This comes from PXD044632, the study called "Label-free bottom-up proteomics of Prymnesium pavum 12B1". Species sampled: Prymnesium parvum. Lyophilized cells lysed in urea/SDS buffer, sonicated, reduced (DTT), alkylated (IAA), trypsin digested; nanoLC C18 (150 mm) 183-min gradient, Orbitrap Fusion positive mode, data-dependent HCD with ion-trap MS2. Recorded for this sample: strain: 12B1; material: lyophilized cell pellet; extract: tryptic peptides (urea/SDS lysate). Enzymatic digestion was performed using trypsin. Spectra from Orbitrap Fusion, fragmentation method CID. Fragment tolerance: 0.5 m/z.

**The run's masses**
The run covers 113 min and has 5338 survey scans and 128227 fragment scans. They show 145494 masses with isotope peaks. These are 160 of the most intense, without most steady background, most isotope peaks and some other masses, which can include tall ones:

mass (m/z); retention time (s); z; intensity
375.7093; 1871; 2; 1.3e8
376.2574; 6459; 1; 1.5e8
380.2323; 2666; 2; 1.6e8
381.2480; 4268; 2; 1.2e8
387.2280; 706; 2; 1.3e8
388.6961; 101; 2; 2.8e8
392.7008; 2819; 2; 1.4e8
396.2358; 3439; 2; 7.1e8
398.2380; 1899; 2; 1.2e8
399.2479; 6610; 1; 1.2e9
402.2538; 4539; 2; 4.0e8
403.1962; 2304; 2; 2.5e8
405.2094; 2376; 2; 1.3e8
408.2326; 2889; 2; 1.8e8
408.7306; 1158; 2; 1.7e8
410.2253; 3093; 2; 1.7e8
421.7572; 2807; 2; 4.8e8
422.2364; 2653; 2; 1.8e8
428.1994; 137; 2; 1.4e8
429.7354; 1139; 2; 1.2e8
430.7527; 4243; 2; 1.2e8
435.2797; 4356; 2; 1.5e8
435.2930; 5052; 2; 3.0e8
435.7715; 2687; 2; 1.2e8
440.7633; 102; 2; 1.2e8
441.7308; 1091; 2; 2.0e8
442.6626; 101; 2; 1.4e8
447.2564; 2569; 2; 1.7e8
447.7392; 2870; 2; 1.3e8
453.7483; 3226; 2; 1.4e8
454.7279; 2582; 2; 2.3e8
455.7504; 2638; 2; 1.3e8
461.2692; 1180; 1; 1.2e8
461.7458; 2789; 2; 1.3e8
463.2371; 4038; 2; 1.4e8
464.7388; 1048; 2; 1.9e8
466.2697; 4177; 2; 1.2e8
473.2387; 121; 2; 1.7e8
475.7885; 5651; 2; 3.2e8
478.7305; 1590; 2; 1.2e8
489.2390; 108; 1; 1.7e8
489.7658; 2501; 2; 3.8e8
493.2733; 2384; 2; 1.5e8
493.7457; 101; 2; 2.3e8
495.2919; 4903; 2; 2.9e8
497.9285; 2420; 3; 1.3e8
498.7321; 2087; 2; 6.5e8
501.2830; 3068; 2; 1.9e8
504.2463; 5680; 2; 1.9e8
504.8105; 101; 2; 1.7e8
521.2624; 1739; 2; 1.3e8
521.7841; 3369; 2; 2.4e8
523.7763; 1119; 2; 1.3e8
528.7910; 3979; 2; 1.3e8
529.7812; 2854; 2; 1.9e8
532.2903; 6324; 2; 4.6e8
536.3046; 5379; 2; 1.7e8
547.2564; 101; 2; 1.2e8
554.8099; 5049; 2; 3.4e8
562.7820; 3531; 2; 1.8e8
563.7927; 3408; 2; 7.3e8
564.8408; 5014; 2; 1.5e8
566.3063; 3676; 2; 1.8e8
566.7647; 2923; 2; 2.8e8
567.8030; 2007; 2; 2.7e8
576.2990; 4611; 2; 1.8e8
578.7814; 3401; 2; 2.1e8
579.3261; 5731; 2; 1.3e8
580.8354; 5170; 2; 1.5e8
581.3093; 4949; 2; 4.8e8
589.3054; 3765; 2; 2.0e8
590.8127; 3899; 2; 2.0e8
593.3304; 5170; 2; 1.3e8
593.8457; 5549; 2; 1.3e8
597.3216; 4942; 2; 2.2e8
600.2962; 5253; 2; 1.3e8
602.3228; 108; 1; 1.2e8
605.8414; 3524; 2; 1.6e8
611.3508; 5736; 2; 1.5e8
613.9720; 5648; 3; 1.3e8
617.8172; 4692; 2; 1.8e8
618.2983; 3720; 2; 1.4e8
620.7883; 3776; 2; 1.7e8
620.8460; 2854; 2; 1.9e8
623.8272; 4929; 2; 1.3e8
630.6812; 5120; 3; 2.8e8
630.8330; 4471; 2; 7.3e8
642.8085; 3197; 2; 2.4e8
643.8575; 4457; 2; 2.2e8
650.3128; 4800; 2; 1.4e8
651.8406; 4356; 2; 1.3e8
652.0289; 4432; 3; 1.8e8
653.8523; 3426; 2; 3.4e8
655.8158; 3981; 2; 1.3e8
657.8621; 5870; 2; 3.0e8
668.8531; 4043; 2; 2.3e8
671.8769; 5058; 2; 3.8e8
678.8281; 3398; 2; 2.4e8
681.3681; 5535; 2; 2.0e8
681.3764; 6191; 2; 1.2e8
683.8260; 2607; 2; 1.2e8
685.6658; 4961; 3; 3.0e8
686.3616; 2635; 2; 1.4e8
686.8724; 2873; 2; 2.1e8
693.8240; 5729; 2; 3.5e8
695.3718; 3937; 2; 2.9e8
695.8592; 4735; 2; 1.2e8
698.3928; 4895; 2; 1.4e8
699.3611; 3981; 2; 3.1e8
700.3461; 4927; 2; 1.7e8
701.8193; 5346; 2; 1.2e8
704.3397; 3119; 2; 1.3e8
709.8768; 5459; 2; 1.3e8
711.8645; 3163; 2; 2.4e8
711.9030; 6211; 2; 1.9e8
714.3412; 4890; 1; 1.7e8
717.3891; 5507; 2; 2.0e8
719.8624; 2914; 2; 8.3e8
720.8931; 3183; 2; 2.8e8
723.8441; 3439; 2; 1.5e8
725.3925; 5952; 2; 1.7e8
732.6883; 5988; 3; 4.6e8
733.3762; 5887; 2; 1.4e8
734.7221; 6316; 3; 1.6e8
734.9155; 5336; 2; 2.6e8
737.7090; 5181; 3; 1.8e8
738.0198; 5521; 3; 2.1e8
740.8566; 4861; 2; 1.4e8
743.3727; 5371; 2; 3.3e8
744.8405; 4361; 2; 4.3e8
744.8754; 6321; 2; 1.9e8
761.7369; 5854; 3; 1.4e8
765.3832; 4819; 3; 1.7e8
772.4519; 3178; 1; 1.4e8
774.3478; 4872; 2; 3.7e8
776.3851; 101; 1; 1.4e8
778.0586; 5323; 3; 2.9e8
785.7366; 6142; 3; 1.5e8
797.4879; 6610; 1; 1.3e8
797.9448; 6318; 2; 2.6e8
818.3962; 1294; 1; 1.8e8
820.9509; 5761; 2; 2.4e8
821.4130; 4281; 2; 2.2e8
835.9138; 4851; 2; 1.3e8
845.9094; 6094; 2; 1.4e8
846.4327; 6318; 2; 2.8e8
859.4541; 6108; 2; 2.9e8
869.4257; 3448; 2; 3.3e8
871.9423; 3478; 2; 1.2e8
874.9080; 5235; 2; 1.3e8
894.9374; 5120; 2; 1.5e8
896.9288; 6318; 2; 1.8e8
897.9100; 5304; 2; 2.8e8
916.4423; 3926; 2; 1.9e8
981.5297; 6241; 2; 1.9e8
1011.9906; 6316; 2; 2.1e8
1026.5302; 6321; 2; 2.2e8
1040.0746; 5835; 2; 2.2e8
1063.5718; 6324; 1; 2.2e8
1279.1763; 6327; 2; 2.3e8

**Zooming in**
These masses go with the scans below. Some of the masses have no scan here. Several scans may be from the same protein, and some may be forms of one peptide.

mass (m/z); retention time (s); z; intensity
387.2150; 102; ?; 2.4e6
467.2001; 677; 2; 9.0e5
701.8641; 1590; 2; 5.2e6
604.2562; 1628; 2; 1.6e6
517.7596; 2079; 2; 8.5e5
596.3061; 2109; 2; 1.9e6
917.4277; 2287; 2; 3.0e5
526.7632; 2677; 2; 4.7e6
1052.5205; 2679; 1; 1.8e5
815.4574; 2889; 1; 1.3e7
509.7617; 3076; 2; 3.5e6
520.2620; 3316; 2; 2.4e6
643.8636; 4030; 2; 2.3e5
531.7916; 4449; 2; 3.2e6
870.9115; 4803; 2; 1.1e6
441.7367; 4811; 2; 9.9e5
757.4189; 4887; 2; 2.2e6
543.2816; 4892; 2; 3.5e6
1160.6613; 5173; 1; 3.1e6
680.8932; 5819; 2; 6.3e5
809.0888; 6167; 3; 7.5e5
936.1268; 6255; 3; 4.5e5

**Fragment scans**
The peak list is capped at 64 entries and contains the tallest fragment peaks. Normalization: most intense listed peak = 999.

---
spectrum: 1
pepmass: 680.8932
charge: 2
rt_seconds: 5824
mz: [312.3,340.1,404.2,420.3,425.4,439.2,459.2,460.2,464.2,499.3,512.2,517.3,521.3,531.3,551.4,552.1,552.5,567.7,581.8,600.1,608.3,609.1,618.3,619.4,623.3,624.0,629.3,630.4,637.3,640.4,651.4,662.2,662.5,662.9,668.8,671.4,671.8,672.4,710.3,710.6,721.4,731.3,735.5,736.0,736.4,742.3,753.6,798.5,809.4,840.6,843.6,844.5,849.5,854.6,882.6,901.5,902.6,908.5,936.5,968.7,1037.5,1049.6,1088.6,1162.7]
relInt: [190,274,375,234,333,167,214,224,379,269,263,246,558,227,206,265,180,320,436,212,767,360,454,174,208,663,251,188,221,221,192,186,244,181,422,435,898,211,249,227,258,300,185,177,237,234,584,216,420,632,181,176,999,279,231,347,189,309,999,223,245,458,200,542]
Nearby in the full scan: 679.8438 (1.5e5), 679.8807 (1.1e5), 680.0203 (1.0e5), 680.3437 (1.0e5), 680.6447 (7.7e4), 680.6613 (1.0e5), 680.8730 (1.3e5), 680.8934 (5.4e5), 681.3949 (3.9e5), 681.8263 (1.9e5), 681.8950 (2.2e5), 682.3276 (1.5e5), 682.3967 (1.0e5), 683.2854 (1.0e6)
What each peak is: b3 at 312.3, y3 at 420.3, b4 at 425.4, y4 at 521.3, b6-H2O at 551.4, y11^2 at 581.8, y5 at 608.3, y5 isotope at 609.1, b7 at 640.4, parent-H2O^2 at 671.8, y6 at 721.4, b8-H2O at 735.5, b8 at 753.6, b9 at 840.6, y8 at 849.5, y9 at 936.5, y10 at 1049.6, y11 at 1162.7
Proposed sequence: VVLLSGALSTLC(cam)K
Probability: 99%
Close rivals: none

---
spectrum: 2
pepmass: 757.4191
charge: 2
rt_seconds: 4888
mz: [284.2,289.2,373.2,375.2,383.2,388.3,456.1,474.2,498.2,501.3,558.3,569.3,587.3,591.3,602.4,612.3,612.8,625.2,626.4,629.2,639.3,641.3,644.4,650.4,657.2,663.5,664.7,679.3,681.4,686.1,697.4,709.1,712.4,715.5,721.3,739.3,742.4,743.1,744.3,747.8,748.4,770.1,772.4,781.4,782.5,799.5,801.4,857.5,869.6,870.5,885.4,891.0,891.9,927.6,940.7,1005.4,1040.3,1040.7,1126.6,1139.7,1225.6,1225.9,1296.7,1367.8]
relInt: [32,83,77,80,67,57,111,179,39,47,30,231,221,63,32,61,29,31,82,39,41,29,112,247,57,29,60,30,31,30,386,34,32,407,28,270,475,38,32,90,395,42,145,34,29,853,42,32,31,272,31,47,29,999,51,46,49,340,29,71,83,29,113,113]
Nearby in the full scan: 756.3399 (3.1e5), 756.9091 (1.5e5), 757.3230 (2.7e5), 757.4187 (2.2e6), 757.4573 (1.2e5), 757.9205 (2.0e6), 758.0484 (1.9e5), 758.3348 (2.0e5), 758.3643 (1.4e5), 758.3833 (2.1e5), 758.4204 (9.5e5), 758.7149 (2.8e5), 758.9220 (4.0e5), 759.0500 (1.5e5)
What each peak is: y3 at 289.2, b3 at 375.2, y4 at 388.3, b4-H2O at 456.1, b4 at 474.2, y5 at 501.3, y6 at 558.3, b5-H2O at 569.3, b5 at 587.3, b6-H2O at 626.4, b6 at 644.4, y14^2 at 650.4, b7-H2O at 697.4, b7 at 715.5, y8 at 742.4, parent-H2O^2 at 748.4, b8 at 772.4, y9-H2O at 781.4, y9 at 799.5, b9 at 869.6, y10 at 870.5, y11 at 927.6, y12 at 1040.7, b12 at 1126.6, y13 at 1139.7, b13 at 1225.6, b14 at 1296.7, b15 at 1367.8
Proposed sequence: TIC(cam)VIGAGPSGLVAAK
Probability: 99%
Close rivals: none

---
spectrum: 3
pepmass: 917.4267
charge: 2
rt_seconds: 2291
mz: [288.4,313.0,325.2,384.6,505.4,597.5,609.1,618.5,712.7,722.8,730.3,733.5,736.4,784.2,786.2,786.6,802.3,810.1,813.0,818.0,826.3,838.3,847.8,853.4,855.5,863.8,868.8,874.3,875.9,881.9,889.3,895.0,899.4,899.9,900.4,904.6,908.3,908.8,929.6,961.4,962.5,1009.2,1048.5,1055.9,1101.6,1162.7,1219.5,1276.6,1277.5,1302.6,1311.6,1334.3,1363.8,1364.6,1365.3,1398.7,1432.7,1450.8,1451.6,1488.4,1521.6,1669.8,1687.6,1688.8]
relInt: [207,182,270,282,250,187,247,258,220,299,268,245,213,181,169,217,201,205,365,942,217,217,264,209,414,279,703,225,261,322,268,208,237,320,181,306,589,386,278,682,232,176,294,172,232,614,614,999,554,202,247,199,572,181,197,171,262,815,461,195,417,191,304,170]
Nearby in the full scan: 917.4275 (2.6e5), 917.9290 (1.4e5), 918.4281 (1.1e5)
What each peak is: b3 at 313.0, y5 at 505.4, y6 at 618.5, y7 at 733.5, b10 at 786.6, y20^2 at 818.0, y21^2 at 881.9, y10 at 904.6, parent-H2O^2 at 908.3, y11 at 961.4, y11 isotope at 962.5, y12 at 1048.5, b15 at 1101.6, y14 at 1162.7, y15 at 1219.5, y16 at 1276.6, y16 isotope at 1277.5, b17-H2O at 1311.6, y17 at 1363.8, y17 isotope at 1364.6, b18-H2O at 1398.7, y18 at 1450.8, y18 isotope at 1451.6, y19 at 1521.6, b21-H2O at 1669.8, b21 at 1687.6, b21 isotope at 1688.8
Proposed sequence: AQLASSGGGGSGGGGDLSEAAK
Probability: 99%
Close rivals: none

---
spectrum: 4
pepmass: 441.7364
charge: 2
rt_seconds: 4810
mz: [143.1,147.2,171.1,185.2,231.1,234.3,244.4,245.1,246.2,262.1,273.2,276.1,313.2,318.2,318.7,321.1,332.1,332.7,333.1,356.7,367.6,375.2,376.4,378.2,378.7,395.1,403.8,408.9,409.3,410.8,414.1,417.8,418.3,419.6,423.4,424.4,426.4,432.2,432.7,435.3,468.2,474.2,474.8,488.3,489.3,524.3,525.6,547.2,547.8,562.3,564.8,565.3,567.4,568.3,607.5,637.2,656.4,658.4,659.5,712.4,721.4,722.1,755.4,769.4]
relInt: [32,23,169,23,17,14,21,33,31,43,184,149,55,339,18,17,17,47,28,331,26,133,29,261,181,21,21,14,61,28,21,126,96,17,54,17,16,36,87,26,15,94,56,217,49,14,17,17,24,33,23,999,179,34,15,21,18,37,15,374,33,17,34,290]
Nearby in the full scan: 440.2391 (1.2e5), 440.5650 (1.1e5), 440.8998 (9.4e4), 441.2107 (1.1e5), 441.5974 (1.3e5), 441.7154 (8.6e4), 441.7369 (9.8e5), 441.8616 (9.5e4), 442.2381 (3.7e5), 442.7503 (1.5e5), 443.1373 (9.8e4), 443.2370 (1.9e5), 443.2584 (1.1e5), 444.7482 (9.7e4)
What each peak is: a2 at 143.1, y1 at 147.2, b2 at 171.1, b3 at 318.2, y3 at 321.1, y6^2 at 356.7, parent-H2O^2 at 432.7, b5 at 562.3, y5 at 565.3, y6 at 712.4, y7 at 769.4
Proposed sequence: LGFPFSSK
Probability: 99%
Close rivals: none

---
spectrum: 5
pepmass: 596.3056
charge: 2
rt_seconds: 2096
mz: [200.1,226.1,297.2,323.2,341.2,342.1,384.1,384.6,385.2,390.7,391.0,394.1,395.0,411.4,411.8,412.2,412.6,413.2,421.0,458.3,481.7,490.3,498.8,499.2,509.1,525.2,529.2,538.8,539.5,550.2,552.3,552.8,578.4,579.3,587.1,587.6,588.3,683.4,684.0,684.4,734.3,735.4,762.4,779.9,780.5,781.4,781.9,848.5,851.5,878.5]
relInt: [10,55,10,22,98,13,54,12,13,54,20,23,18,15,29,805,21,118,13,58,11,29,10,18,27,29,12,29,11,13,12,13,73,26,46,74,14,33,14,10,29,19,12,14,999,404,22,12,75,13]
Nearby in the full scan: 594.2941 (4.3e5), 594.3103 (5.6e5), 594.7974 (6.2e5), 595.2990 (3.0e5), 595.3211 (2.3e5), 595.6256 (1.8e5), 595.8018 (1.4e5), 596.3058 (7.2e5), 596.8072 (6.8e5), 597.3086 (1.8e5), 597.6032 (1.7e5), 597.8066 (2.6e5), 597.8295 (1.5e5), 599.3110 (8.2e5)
What each peak is: b3-H2O at 323.2, b3 at 341.2, a4 at 384.1, y8^2 at 390.7, b4-H2O at 394.1, b4 at 412.2, y4 at 458.3, y10^2 at 490.3, y11^2 at 538.8, a6 at 578.4, y7 at 683.4, b8 at 734.3, y8 at 780.5, y8 isotope at 781.4, y9 at 851.5
Proposed sequence: DPQAPPGAPVSR
Probability: 99%
Close rivals: none

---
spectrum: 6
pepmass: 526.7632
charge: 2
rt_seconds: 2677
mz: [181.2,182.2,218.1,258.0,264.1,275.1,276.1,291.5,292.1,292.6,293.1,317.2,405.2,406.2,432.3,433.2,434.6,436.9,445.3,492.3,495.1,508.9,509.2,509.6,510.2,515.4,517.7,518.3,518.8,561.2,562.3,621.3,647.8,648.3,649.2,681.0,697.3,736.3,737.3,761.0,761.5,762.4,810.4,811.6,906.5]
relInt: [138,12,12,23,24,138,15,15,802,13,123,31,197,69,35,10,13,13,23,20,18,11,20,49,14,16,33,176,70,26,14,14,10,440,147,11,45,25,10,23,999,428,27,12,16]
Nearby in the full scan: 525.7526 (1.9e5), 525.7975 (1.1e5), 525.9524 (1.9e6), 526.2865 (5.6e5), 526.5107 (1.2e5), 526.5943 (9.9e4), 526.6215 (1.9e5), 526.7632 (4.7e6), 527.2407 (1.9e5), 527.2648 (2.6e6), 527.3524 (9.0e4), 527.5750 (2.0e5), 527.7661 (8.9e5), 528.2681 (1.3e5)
What each peak is: y2 at 218.1, a2 at 264.1, b2-NH3 at 275.1, b2 at 292.1, y3 at 317.2, b3 at 405.2, b3 isotope at 406.2, y4 at 432.3, y4 isotope at 433.2, y8^2 at 445.3, b4 at 492.3, parent-H2O^2 at 517.7, y5 at 561.2, b5 at 621.3, y6 at 648.3, y6 isotope at 649.2, b6 at 736.3, b6 isotope at 737.3, y7 at 761.5, y7 isotope at 762.4
Proposed sequence: YQISEDVAK
Probability: 99%
Close rivals: none

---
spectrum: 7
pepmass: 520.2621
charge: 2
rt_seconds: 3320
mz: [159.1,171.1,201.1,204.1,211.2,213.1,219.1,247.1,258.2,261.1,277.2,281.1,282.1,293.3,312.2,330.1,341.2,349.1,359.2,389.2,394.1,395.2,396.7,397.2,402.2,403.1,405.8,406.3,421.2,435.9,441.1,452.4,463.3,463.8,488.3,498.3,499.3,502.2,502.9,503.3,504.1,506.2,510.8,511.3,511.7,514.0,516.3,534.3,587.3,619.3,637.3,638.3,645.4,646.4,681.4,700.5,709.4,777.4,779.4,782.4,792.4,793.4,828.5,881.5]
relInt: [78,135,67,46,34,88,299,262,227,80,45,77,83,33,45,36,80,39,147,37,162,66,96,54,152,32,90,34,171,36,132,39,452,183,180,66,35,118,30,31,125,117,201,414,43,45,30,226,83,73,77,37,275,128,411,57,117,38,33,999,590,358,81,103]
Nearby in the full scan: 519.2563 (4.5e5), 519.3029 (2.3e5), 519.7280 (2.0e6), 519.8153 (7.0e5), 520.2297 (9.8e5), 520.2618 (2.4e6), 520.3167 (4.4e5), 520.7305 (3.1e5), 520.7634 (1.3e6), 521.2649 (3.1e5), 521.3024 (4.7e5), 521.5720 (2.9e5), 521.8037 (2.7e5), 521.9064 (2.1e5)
What each peak is: b2 at 159.1, y2 at 204.1, b3 at 258.2, y3 at 261.1, b4-H2O at 341.2, b4 at 359.2, y4 at 421.2, b5-H2O at 488.3, b5 at 506.2, parent-H2O^2 at 511.3, y5 at 534.3, b6 at 619.3, y6 at 681.4, b7 at 779.4, y7 at 782.4, y8 at 881.5
Proposed sequence: TGVTFIC(cam)GGK
Probability: 99%
Close rivals: none

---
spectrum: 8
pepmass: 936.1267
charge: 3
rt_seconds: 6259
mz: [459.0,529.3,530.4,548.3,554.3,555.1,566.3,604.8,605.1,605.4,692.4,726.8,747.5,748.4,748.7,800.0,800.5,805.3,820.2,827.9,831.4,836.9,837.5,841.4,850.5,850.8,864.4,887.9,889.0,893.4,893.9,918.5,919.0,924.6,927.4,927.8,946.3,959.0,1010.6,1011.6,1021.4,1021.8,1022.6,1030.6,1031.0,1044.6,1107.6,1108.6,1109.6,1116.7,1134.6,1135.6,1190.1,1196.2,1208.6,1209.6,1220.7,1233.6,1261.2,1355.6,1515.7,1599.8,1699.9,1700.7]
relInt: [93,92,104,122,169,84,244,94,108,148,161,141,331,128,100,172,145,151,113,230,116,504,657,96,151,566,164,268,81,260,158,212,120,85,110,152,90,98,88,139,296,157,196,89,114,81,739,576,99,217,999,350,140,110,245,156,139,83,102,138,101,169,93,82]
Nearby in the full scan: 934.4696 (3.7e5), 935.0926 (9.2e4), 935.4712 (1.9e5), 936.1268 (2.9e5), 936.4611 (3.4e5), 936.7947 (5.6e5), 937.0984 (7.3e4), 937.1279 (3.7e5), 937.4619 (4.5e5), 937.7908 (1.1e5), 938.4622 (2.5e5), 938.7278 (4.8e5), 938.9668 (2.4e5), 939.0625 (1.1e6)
What each peak is: y10^2 at 554.3, y11^2 at 604.8, y6 at 692.4, b16^2 at 800.0, y15-H2O^2 at 827.9, y15^2 at 836.9, b17-H2O^2 at 841.4, b17^2 at 850.8, y16^2 at 893.4, b19-H2O^2 at 918.5, b19^2 at 927.4, y9 at 1010.6, b11 at 1021.4, y10 at 1107.6, y10 isotope at 1108.6, b12-H2O at 1116.7, b12 at 1134.6, b12 isotope at 1135.6, y11 at 1208.6, y11 isotope at 1209.6, y12 at 1355.6, b17 at 1699.9, b17 isotope at 1700.7
Proposed sequence: AVAAAAGC(cam)HIVLPGYFTPGNM(ox)GFAELR
Probability: 90%
Close rivals: none

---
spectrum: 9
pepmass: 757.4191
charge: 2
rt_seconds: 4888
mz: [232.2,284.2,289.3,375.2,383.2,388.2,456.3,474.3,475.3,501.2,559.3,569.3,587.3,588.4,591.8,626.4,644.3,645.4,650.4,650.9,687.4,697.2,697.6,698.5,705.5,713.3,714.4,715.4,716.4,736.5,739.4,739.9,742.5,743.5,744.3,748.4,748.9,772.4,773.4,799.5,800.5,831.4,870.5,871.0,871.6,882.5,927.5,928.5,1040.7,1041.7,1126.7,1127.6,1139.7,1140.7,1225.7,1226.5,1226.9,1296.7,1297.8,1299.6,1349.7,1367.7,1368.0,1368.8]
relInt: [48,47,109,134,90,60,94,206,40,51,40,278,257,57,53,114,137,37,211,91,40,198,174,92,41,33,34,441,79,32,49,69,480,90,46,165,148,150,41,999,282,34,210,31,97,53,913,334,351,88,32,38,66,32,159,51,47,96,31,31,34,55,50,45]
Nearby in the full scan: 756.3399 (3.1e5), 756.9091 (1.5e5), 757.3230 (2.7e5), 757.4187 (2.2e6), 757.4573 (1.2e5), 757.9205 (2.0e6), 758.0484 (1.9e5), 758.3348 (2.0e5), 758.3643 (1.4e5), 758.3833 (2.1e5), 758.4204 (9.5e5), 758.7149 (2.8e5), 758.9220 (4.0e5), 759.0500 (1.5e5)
Same precursor as scan 2 and at about the same time. Shared peaks include that scan's y5, y8, y9, y10, y11, y12, y13 and y14^2.
What each peak is: y3 at 289.3, b3 at 375.2, y4 at 388.2, b4-H2O at 456.3, b4 at 474.3, b4 isotope at 475.3, y5 at 501.2, a5 at 559.3, b5-H2O at 569.3, b5 at 587.3, b5 isotope at 588.4, b6-H2O at 626.4, b6 at 644.3, y14^2 at 650.4, a7 at 687.4, b7-H2O at 697.2, b7 at 715.4, b7 isotope at 716.4, y8 at 742.5, y8 isotope at 743.5, parent-H2O^2 at 748.4, b8 at 772.4, b8 isotope at 773.4, y9 at 799.5, y9 isotope at 800.5, y10 at 870.5, y11 at 927.5, y11 isotope at 928.5, y12 at 1040.7, y12 isotope at 1041.7, b12 at 1126.7, y13 at 1139.7, y13 isotope at 1140.7, b13 at 1225.7, b14 at 1296.7, b14 isotope at 1297.8, y14 at 1299.6, b15-H2O at 1349.7, b15 at 1367.7
Proposed sequence: TIC(cam)VIGAGPSGLVAAK
Probability: 99%
Close rivals: none

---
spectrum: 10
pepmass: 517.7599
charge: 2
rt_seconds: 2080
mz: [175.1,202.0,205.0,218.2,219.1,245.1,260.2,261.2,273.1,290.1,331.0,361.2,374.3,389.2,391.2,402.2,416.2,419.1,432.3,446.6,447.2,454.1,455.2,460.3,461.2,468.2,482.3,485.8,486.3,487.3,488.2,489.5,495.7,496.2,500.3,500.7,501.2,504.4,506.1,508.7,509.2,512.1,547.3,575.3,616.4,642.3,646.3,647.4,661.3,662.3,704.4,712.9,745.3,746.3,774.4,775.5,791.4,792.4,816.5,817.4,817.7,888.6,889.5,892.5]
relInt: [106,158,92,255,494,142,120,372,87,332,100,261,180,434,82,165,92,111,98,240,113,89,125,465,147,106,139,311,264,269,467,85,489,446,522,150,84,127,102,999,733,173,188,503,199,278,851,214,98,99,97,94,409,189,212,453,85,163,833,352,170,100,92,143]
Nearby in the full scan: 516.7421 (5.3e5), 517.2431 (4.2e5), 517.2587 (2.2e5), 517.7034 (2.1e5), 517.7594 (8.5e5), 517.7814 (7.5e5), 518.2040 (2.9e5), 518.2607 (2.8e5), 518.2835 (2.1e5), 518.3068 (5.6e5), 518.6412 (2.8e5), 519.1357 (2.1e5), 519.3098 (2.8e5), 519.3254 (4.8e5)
What each peak is: b2 at 219.1, y2 at 261.2, b3 at 290.1, y3 at 374.3, b4 at 419.1, y8^2 at 482.3, y4 at 487.3, parent-H2O^2 at 508.7, y5 at 616.4, b6 at 661.3, y6 at 745.3, y6 isotope at 746.3, b7 at 774.4, y7 at 816.5, y7 isotope at 817.4, b8 at 888.6
Proposed sequence: AM(ox)AEELINK
Probability: 99%
Close rivals: none

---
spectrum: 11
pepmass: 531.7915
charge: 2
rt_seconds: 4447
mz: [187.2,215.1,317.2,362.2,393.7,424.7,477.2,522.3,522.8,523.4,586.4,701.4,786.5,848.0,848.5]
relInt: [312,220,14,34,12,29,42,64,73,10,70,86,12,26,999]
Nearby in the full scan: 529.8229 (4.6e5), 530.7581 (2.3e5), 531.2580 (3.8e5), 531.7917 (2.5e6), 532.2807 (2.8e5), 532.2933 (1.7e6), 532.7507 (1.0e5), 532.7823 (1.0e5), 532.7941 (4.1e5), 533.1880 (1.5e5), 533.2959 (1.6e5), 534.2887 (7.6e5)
What each peak is: a2 at 187.2, b2 at 215.1, b3 at 362.2, y8^2 at 424.7, b4 at 477.2, parent-H2O^2 at 522.8, y6 at 586.4, y7 at 701.4, y8 at 848.5
Proposed sequence: TIFDPVGSVK
Probability: 90%
Close rivals: none

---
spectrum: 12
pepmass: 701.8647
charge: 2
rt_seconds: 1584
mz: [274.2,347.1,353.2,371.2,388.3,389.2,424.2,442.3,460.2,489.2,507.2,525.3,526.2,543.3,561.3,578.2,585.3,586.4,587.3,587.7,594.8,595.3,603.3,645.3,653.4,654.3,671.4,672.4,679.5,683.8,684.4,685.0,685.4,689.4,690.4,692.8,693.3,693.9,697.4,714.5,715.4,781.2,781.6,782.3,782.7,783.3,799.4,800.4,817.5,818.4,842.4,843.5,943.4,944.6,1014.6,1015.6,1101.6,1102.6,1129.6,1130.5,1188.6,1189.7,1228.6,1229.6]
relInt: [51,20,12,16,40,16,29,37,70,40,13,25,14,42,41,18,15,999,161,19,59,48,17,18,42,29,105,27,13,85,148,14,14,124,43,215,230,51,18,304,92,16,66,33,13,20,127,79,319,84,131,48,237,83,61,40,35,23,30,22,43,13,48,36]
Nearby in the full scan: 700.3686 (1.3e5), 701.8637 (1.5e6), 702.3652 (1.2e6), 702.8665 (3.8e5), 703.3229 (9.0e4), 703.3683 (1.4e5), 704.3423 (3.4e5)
What each peak is: y3 at 388.3, b5-H2O at 442.3, b5 at 460.2, y4 at 489.2, b6-H2O at 543.3, b6 at 561.3, y5 at 586.4, y5 isotope at 587.3, y11^2 at 594.8, b7-H2O at 671.4, b7 at 689.4, b7 isotope at 690.4, parent-H2O^2 at 692.8, y6 at 714.5, y6 isotope at 715.4, b8-H2O at 799.4, b8 at 817.5, b8 isotope at 818.4, y7 at 842.4, y7 isotope at 843.5, y8 at 943.4, y8 isotope at 944.6, y9 at 1014.6, b10 at 1015.6, b11 at 1129.6, b11 isotope at 1130.5, y11 at 1188.6, y11 isotope at 1189.7, b12 at 1228.6, b12 isotope at 1229.6
Proposed sequence: LTSSATQQPTNVR
Probability: 99%
Close rivals: none

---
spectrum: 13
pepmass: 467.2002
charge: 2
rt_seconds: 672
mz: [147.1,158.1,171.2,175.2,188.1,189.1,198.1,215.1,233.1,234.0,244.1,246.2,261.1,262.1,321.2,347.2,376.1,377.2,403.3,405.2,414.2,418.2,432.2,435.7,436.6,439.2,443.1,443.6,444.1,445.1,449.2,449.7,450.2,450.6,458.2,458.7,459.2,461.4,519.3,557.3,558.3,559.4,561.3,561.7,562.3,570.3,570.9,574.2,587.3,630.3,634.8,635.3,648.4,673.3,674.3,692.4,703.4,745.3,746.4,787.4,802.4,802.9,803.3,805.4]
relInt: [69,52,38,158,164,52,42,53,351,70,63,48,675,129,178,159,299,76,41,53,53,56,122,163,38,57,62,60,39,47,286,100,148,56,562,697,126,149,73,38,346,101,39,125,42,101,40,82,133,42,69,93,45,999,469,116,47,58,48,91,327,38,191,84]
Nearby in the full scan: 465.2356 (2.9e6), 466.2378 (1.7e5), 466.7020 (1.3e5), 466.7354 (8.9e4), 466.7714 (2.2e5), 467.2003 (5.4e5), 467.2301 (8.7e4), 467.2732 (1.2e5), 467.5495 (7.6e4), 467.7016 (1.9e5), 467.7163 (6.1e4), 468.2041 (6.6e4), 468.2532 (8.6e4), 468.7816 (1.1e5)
What each peak is: y1 at 147.1, a2 at 233.1, b2 at 261.1, y3 at 347.2, b3 at 376.1, b3 isotope at 377.2, parent-H2O^2 at 458.2, y5 at 558.3, y5 isotope at 559.4, b5 at 587.3, y6 at 673.3, y6 isotope at 674.3, b7 at 787.4, y7 at 802.4
Proposed sequence: MEDPNAEK
Probability: 99%
Close rivals: none

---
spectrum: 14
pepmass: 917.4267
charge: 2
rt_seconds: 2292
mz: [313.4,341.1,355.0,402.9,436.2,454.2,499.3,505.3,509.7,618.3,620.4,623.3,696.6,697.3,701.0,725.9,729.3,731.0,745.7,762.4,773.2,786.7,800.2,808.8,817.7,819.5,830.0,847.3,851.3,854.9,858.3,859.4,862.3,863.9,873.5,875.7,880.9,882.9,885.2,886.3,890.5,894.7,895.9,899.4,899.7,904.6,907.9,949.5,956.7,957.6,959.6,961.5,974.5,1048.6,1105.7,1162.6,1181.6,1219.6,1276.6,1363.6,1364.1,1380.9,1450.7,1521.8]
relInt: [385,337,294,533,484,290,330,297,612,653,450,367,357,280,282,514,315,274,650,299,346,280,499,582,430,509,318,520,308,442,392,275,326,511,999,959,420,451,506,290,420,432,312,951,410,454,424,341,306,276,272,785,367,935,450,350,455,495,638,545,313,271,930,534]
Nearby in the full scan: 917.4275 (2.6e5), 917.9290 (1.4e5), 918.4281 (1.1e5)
The same precursor as scan 3 and at about the same time. Shared peaks include scan 3's y11, y12, y14, y15, y16, y17, y18 and y19.
What each peak is: b5-NH3 at 454.2, y5 at 505.3, y6 at 618.3, y18^2 at 725.9, b9 at 729.3, b11 at 873.5, y10 at 904.6, y11 at 961.5, y12 at 1048.6, y13 at 1105.7, y14 at 1162.6, y15 at 1219.6, y16 at 1276.6, y17 at 1363.6, y18 at 1450.7, y19 at 1521.8
Proposed sequence: AQLASSGGGGSGGGGDLSEAAK
Probability: 99%
Close rivals: none

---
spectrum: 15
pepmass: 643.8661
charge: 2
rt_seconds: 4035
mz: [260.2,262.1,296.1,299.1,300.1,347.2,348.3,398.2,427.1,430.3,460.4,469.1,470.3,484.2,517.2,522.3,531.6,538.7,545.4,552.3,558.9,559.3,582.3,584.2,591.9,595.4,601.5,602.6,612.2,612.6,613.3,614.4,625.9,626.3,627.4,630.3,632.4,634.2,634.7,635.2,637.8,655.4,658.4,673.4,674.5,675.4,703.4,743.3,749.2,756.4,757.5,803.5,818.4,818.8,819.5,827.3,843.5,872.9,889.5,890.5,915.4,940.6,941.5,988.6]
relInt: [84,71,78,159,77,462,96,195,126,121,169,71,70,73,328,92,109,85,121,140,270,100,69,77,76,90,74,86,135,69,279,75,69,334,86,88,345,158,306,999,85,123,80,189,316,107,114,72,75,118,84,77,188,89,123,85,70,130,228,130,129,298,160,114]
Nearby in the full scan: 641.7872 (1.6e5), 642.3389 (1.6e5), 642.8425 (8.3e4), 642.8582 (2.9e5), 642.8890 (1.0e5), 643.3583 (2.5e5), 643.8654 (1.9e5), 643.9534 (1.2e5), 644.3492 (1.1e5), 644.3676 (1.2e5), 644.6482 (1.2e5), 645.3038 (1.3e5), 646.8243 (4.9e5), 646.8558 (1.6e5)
What each peak is: y2 at 260.2, b3 at 299.1, y3 at 347.2, b4 at 398.2, y4 at 460.4, b5 at 469.1, y11^2 at 558.9, b6 at 584.2, y6 at 632.4, parent-H2O^2 at 635.2, b7 at 655.4, y7 at 703.4, b8 at 756.4, y8 at 818.4, b9 at 827.3, y9 at 889.5, y9 isotope at 890.5, b10 at 940.6, b10 isotope at 941.5, y10 at 988.6
Proposed sequence: AVQVADATAISIK
Probability: 99%
Close rivals: none

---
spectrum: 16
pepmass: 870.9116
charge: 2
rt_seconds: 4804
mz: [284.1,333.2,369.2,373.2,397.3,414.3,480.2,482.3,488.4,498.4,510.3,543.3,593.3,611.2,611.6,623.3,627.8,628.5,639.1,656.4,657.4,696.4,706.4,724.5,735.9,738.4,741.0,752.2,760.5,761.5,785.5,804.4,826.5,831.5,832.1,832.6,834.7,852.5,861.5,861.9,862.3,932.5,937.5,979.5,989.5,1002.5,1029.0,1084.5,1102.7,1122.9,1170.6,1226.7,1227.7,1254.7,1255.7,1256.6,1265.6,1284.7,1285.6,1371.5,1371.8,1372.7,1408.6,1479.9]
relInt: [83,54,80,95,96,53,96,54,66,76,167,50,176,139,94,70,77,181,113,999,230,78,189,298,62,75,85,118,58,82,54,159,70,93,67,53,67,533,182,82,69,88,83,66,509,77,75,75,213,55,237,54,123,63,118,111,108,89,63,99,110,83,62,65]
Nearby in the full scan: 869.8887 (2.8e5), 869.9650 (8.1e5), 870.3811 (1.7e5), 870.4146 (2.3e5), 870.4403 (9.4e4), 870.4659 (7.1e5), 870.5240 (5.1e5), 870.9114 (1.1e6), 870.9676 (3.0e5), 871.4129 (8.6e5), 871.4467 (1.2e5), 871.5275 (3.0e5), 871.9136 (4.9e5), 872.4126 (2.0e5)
What each peak is: y3 at 333.2, y5 at 543.3, a5 at 611.2, b5 at 639.1, a6 at 724.5, b6 at 752.2, y8 at 804.4, parent-H2O^2 at 861.9, y9 at 932.5, b8 at 937.5, y10 at 989.5, y11 at 1102.7, y12 at 1265.6, b13 at 1408.6, b14 at 1479.9
Proposed sequence: M(ox)AQEYIGQFGGPIADK
Probability: 99%
Close rivals: none

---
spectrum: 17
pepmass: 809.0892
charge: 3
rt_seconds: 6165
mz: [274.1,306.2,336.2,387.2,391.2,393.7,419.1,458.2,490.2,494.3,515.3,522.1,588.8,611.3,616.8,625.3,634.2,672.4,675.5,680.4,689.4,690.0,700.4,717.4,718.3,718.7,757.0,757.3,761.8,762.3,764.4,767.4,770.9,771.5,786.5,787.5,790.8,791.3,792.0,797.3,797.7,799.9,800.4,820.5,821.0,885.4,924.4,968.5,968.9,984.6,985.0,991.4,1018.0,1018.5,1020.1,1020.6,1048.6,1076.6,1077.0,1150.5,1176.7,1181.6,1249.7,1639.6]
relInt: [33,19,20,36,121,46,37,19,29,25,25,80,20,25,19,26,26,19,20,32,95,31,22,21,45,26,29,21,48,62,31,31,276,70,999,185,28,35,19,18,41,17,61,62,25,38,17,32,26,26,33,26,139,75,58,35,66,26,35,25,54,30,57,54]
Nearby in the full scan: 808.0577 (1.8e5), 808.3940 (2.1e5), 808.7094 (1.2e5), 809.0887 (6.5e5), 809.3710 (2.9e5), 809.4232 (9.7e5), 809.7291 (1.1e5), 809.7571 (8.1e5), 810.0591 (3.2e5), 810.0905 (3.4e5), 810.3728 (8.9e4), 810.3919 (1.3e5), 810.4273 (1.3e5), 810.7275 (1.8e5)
What each peak is: b2 at 274.1, b3 at 387.2, y3 at 391.2, y7^2 at 393.7, b4 at 458.2, y4 at 490.2, b5 at 515.3, y10^2 at 588.8, y6 at 689.4, b13^2 at 770.9, b7 at 771.5, y7 at 786.5, y7 isotope at 787.5, b14^2 at 820.5, y8 at 885.4, b17^2 at 968.5, y17^2 at 984.6, b18^2 at 1018.0, y18^2 at 1020.1, y9 at 1048.6, y19^2 at 1076.6, b10 at 1150.5, y10 at 1176.7, b11 at 1249.7, b14 at 1639.6
Proposed sequence: SWLAGQQEHLVQYVPQAVPFK
Probability: 99%
Close rivals: none

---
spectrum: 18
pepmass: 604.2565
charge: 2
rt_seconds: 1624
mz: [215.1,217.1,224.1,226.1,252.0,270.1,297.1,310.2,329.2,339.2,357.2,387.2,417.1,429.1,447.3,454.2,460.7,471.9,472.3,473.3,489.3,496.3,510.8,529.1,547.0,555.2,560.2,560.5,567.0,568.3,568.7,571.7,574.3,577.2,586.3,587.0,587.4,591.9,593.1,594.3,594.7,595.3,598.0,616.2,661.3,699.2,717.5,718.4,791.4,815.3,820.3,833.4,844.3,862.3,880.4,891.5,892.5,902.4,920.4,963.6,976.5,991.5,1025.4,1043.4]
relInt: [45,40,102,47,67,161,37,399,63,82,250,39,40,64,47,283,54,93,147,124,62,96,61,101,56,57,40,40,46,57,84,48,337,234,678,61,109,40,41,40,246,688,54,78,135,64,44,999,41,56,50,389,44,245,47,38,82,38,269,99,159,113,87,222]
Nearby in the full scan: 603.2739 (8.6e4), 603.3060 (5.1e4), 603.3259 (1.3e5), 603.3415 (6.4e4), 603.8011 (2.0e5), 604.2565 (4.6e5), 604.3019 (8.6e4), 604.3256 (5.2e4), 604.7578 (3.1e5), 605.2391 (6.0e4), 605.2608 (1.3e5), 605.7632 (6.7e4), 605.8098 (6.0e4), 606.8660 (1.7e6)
What each peak is: b2 at 217.1, b3-H2O at 270.1, y2 at 310.2, b4-H2O at 357.2, y8^2 at 460.7, b5-H2O at 472.3, y3 at 473.3, y9^2 at 496.3, y4 at 574.3, parent-H2O^2 at 595.3, b7-H2O at 616.2, y5 at 661.3, y6 at 718.4, y7-H2O at 815.3, y7 at 833.4, b9-H2O at 880.4, y8-H2O at 902.4, y8 at 920.4, y9 at 991.5, b10-H2O at 1043.4
Proposed sequence: ESASDGSTYYK
Probability: 99%
Close rivals: none

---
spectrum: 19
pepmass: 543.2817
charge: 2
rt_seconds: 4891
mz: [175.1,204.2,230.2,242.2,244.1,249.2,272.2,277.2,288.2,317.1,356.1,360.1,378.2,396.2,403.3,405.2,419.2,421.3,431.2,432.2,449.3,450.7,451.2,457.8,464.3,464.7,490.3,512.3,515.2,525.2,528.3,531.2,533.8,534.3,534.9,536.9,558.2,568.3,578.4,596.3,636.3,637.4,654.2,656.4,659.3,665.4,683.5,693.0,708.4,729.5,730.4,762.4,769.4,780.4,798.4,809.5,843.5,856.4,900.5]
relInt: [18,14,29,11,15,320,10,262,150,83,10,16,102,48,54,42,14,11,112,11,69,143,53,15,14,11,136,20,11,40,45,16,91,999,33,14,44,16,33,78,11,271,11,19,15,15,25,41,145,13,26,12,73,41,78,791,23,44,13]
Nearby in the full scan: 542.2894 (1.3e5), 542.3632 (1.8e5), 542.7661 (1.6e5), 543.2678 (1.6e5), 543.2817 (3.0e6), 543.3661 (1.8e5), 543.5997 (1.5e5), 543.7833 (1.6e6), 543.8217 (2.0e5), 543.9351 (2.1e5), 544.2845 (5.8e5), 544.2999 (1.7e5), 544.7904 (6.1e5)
What each peak is: a2 at 249.2, b2 at 277.2, y2 at 288.2, b3 at 378.2, y7-H2O^2 at 396.2, y3 at 403.3, y7^2 at 405.2, b4-H2O at 431.2, b4-H2O isotope at 432.2, b4 at 449.3, y4 at 490.3, parent-H2O^2 at 534.3, b5-H2O at 578.4, b5 at 596.3, y5 at 637.4, b6 at 683.5, y6 at 708.4, b7-H2O at 780.4, b7 at 798.4, y7 at 809.5
Proposed sequence: YLTAFSDLR
Probability: 99%
Close rivals: none

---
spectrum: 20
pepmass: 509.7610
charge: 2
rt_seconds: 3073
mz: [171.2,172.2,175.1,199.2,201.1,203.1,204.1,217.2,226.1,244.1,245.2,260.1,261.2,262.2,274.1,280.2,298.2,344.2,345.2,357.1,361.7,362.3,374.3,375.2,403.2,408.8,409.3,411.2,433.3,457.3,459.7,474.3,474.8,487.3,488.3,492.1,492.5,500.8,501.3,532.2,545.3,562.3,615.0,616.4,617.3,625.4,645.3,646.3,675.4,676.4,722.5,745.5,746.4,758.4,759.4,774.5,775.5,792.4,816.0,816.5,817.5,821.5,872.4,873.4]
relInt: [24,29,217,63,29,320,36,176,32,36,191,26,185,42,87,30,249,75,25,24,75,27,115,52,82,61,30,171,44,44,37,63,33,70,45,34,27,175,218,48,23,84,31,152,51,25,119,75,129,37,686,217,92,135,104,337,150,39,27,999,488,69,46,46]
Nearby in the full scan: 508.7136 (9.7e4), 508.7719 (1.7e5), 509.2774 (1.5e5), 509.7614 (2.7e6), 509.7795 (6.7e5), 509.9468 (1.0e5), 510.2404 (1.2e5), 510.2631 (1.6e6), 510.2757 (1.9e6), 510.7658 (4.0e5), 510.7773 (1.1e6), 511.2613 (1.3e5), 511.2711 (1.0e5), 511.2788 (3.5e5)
Against scan 10, this peptide measures about 16.00 Da lighter. The peaks in common include that scan's y2, y3, y4, y5, y6 and y7. Shifted by that mass: scan 10's b2 to 203.1, b3 to 274.1, b4 to 403.2, b6 to 645.3, b7 to 758.4.
What each peak is: a2 at 175.1, b2 at 203.1, y2 at 261.2, b3 at 274.1, y3 at 374.3, b4 at 403.2, y7^2 at 408.8, y8^2 at 474.3, y4 at 487.3, parent-H2O^2 at 500.8, b5 at 532.2, y5 at 616.4, b6 at 645.3, y6 at 745.5, y6 isotope at 746.4, b7 at 758.4, y7 at 816.5, y7 isotope at 817.5, b8 at 872.4
Proposed sequence: AMAEELINK
Probability: 99%
Close rivals: none

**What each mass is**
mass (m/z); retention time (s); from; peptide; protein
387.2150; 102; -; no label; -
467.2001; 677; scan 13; MEDPNAEK; glycerol-3-phosphate dehydrogenase (A0AB34JLL2)
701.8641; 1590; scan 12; LTSSATQQPTNVR; Dimethylaniline monooxygenase (A0AB34JVX5)
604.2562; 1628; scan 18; ESASDGSTYYK; Dimethylaniline monooxygenase (A0AB34JVX5)
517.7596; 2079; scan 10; AM(ox)AEELINK; glycerol-3-phosphate dehydrogenase (A0AB34JLL2)
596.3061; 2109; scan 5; DPQAPPGAPVSR; glycerol-3-phosphate dehydrogenase (A0AB34JLL2)
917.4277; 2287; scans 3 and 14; AQLASSGGGGSGGGGDLSEAAK; Kinesin motor domain-containing protein (A0AB34J8L9)
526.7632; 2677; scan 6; YQISEDVAK; glycerol-3-phosphate dehydrogenase (A0AB34JLL2)
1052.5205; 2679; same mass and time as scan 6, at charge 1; YQISEDVAK; glycerol-3-phosphate dehydrogenase (A0AB34JLL2)
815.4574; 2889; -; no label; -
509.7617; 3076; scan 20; AMAEELINK; glycerol-3-phosphate dehydrogenase (A0AB34JLL2)
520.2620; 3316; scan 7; TGVTFIC(cam)GGK; glycerol-3-phosphate dehydrogenase (A0AB34JLL2)
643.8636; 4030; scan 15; AVQVADATAISIK; Dimethylaniline monooxygenase (A0AB34JVX5)
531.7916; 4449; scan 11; TIFDPVGSVK; glycerol-3-phosphate dehydrogenase (A0AB34JLL2)
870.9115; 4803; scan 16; M(ox)AQEYIGQFGGPIADK; glycerol-3-phosphate dehydrogenase (A0AB34JLL2)
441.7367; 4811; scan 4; LGFPFSSK; glycerol-3-phosphate dehydrogenase (A0AB34JLL2)
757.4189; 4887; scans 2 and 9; TIC(cam)VIGAGPSGLVAAK; Dimethylaniline monooxygenase (A0AB34JVX5)
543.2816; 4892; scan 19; YLTAFSDLR; Dimethylaniline monooxygenase (A0AB34JVX5)
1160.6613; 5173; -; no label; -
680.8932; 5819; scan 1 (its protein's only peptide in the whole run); VVLLSGALSTLC(cam)K; Protein RFT1 homolog (A0AB34IC45) (rests on one peptide)
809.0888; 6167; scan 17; SWLAGQQEHLVQYVPQAVPFK; glycerol-3-phosphate dehydrogenase (A0AB34JLL2)
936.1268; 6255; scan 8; AVAAAAGC(cam)HIVLPGYFTPGNM(ox)GFAELR; glycerol-3-phosphate dehydrogenase (A0AB34JLL2)

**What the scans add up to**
- Scans 2, 9, 12, 15, 18 and 19: 5 peptides of Dimethylaniline monooxygenase (AB1Y20_015037, A0AB34JVX5). These scans cover residues 10-38, 75-83, 126-136 and 219-231 of its 596 residues.
- Scans 4, 5, 6, 7, 8, 10, 11, 13, 16, 17 and 20: 10 peptides of glycerol-3-phosphate dehydrogenase (AB1Y20_021276, A0AB34JLL2). These scans cover residues 141-150, 167-187, 329-363, 436-447, 457-466, 472-480, 520-528, 635-650 and 690-697 of its 763 residues.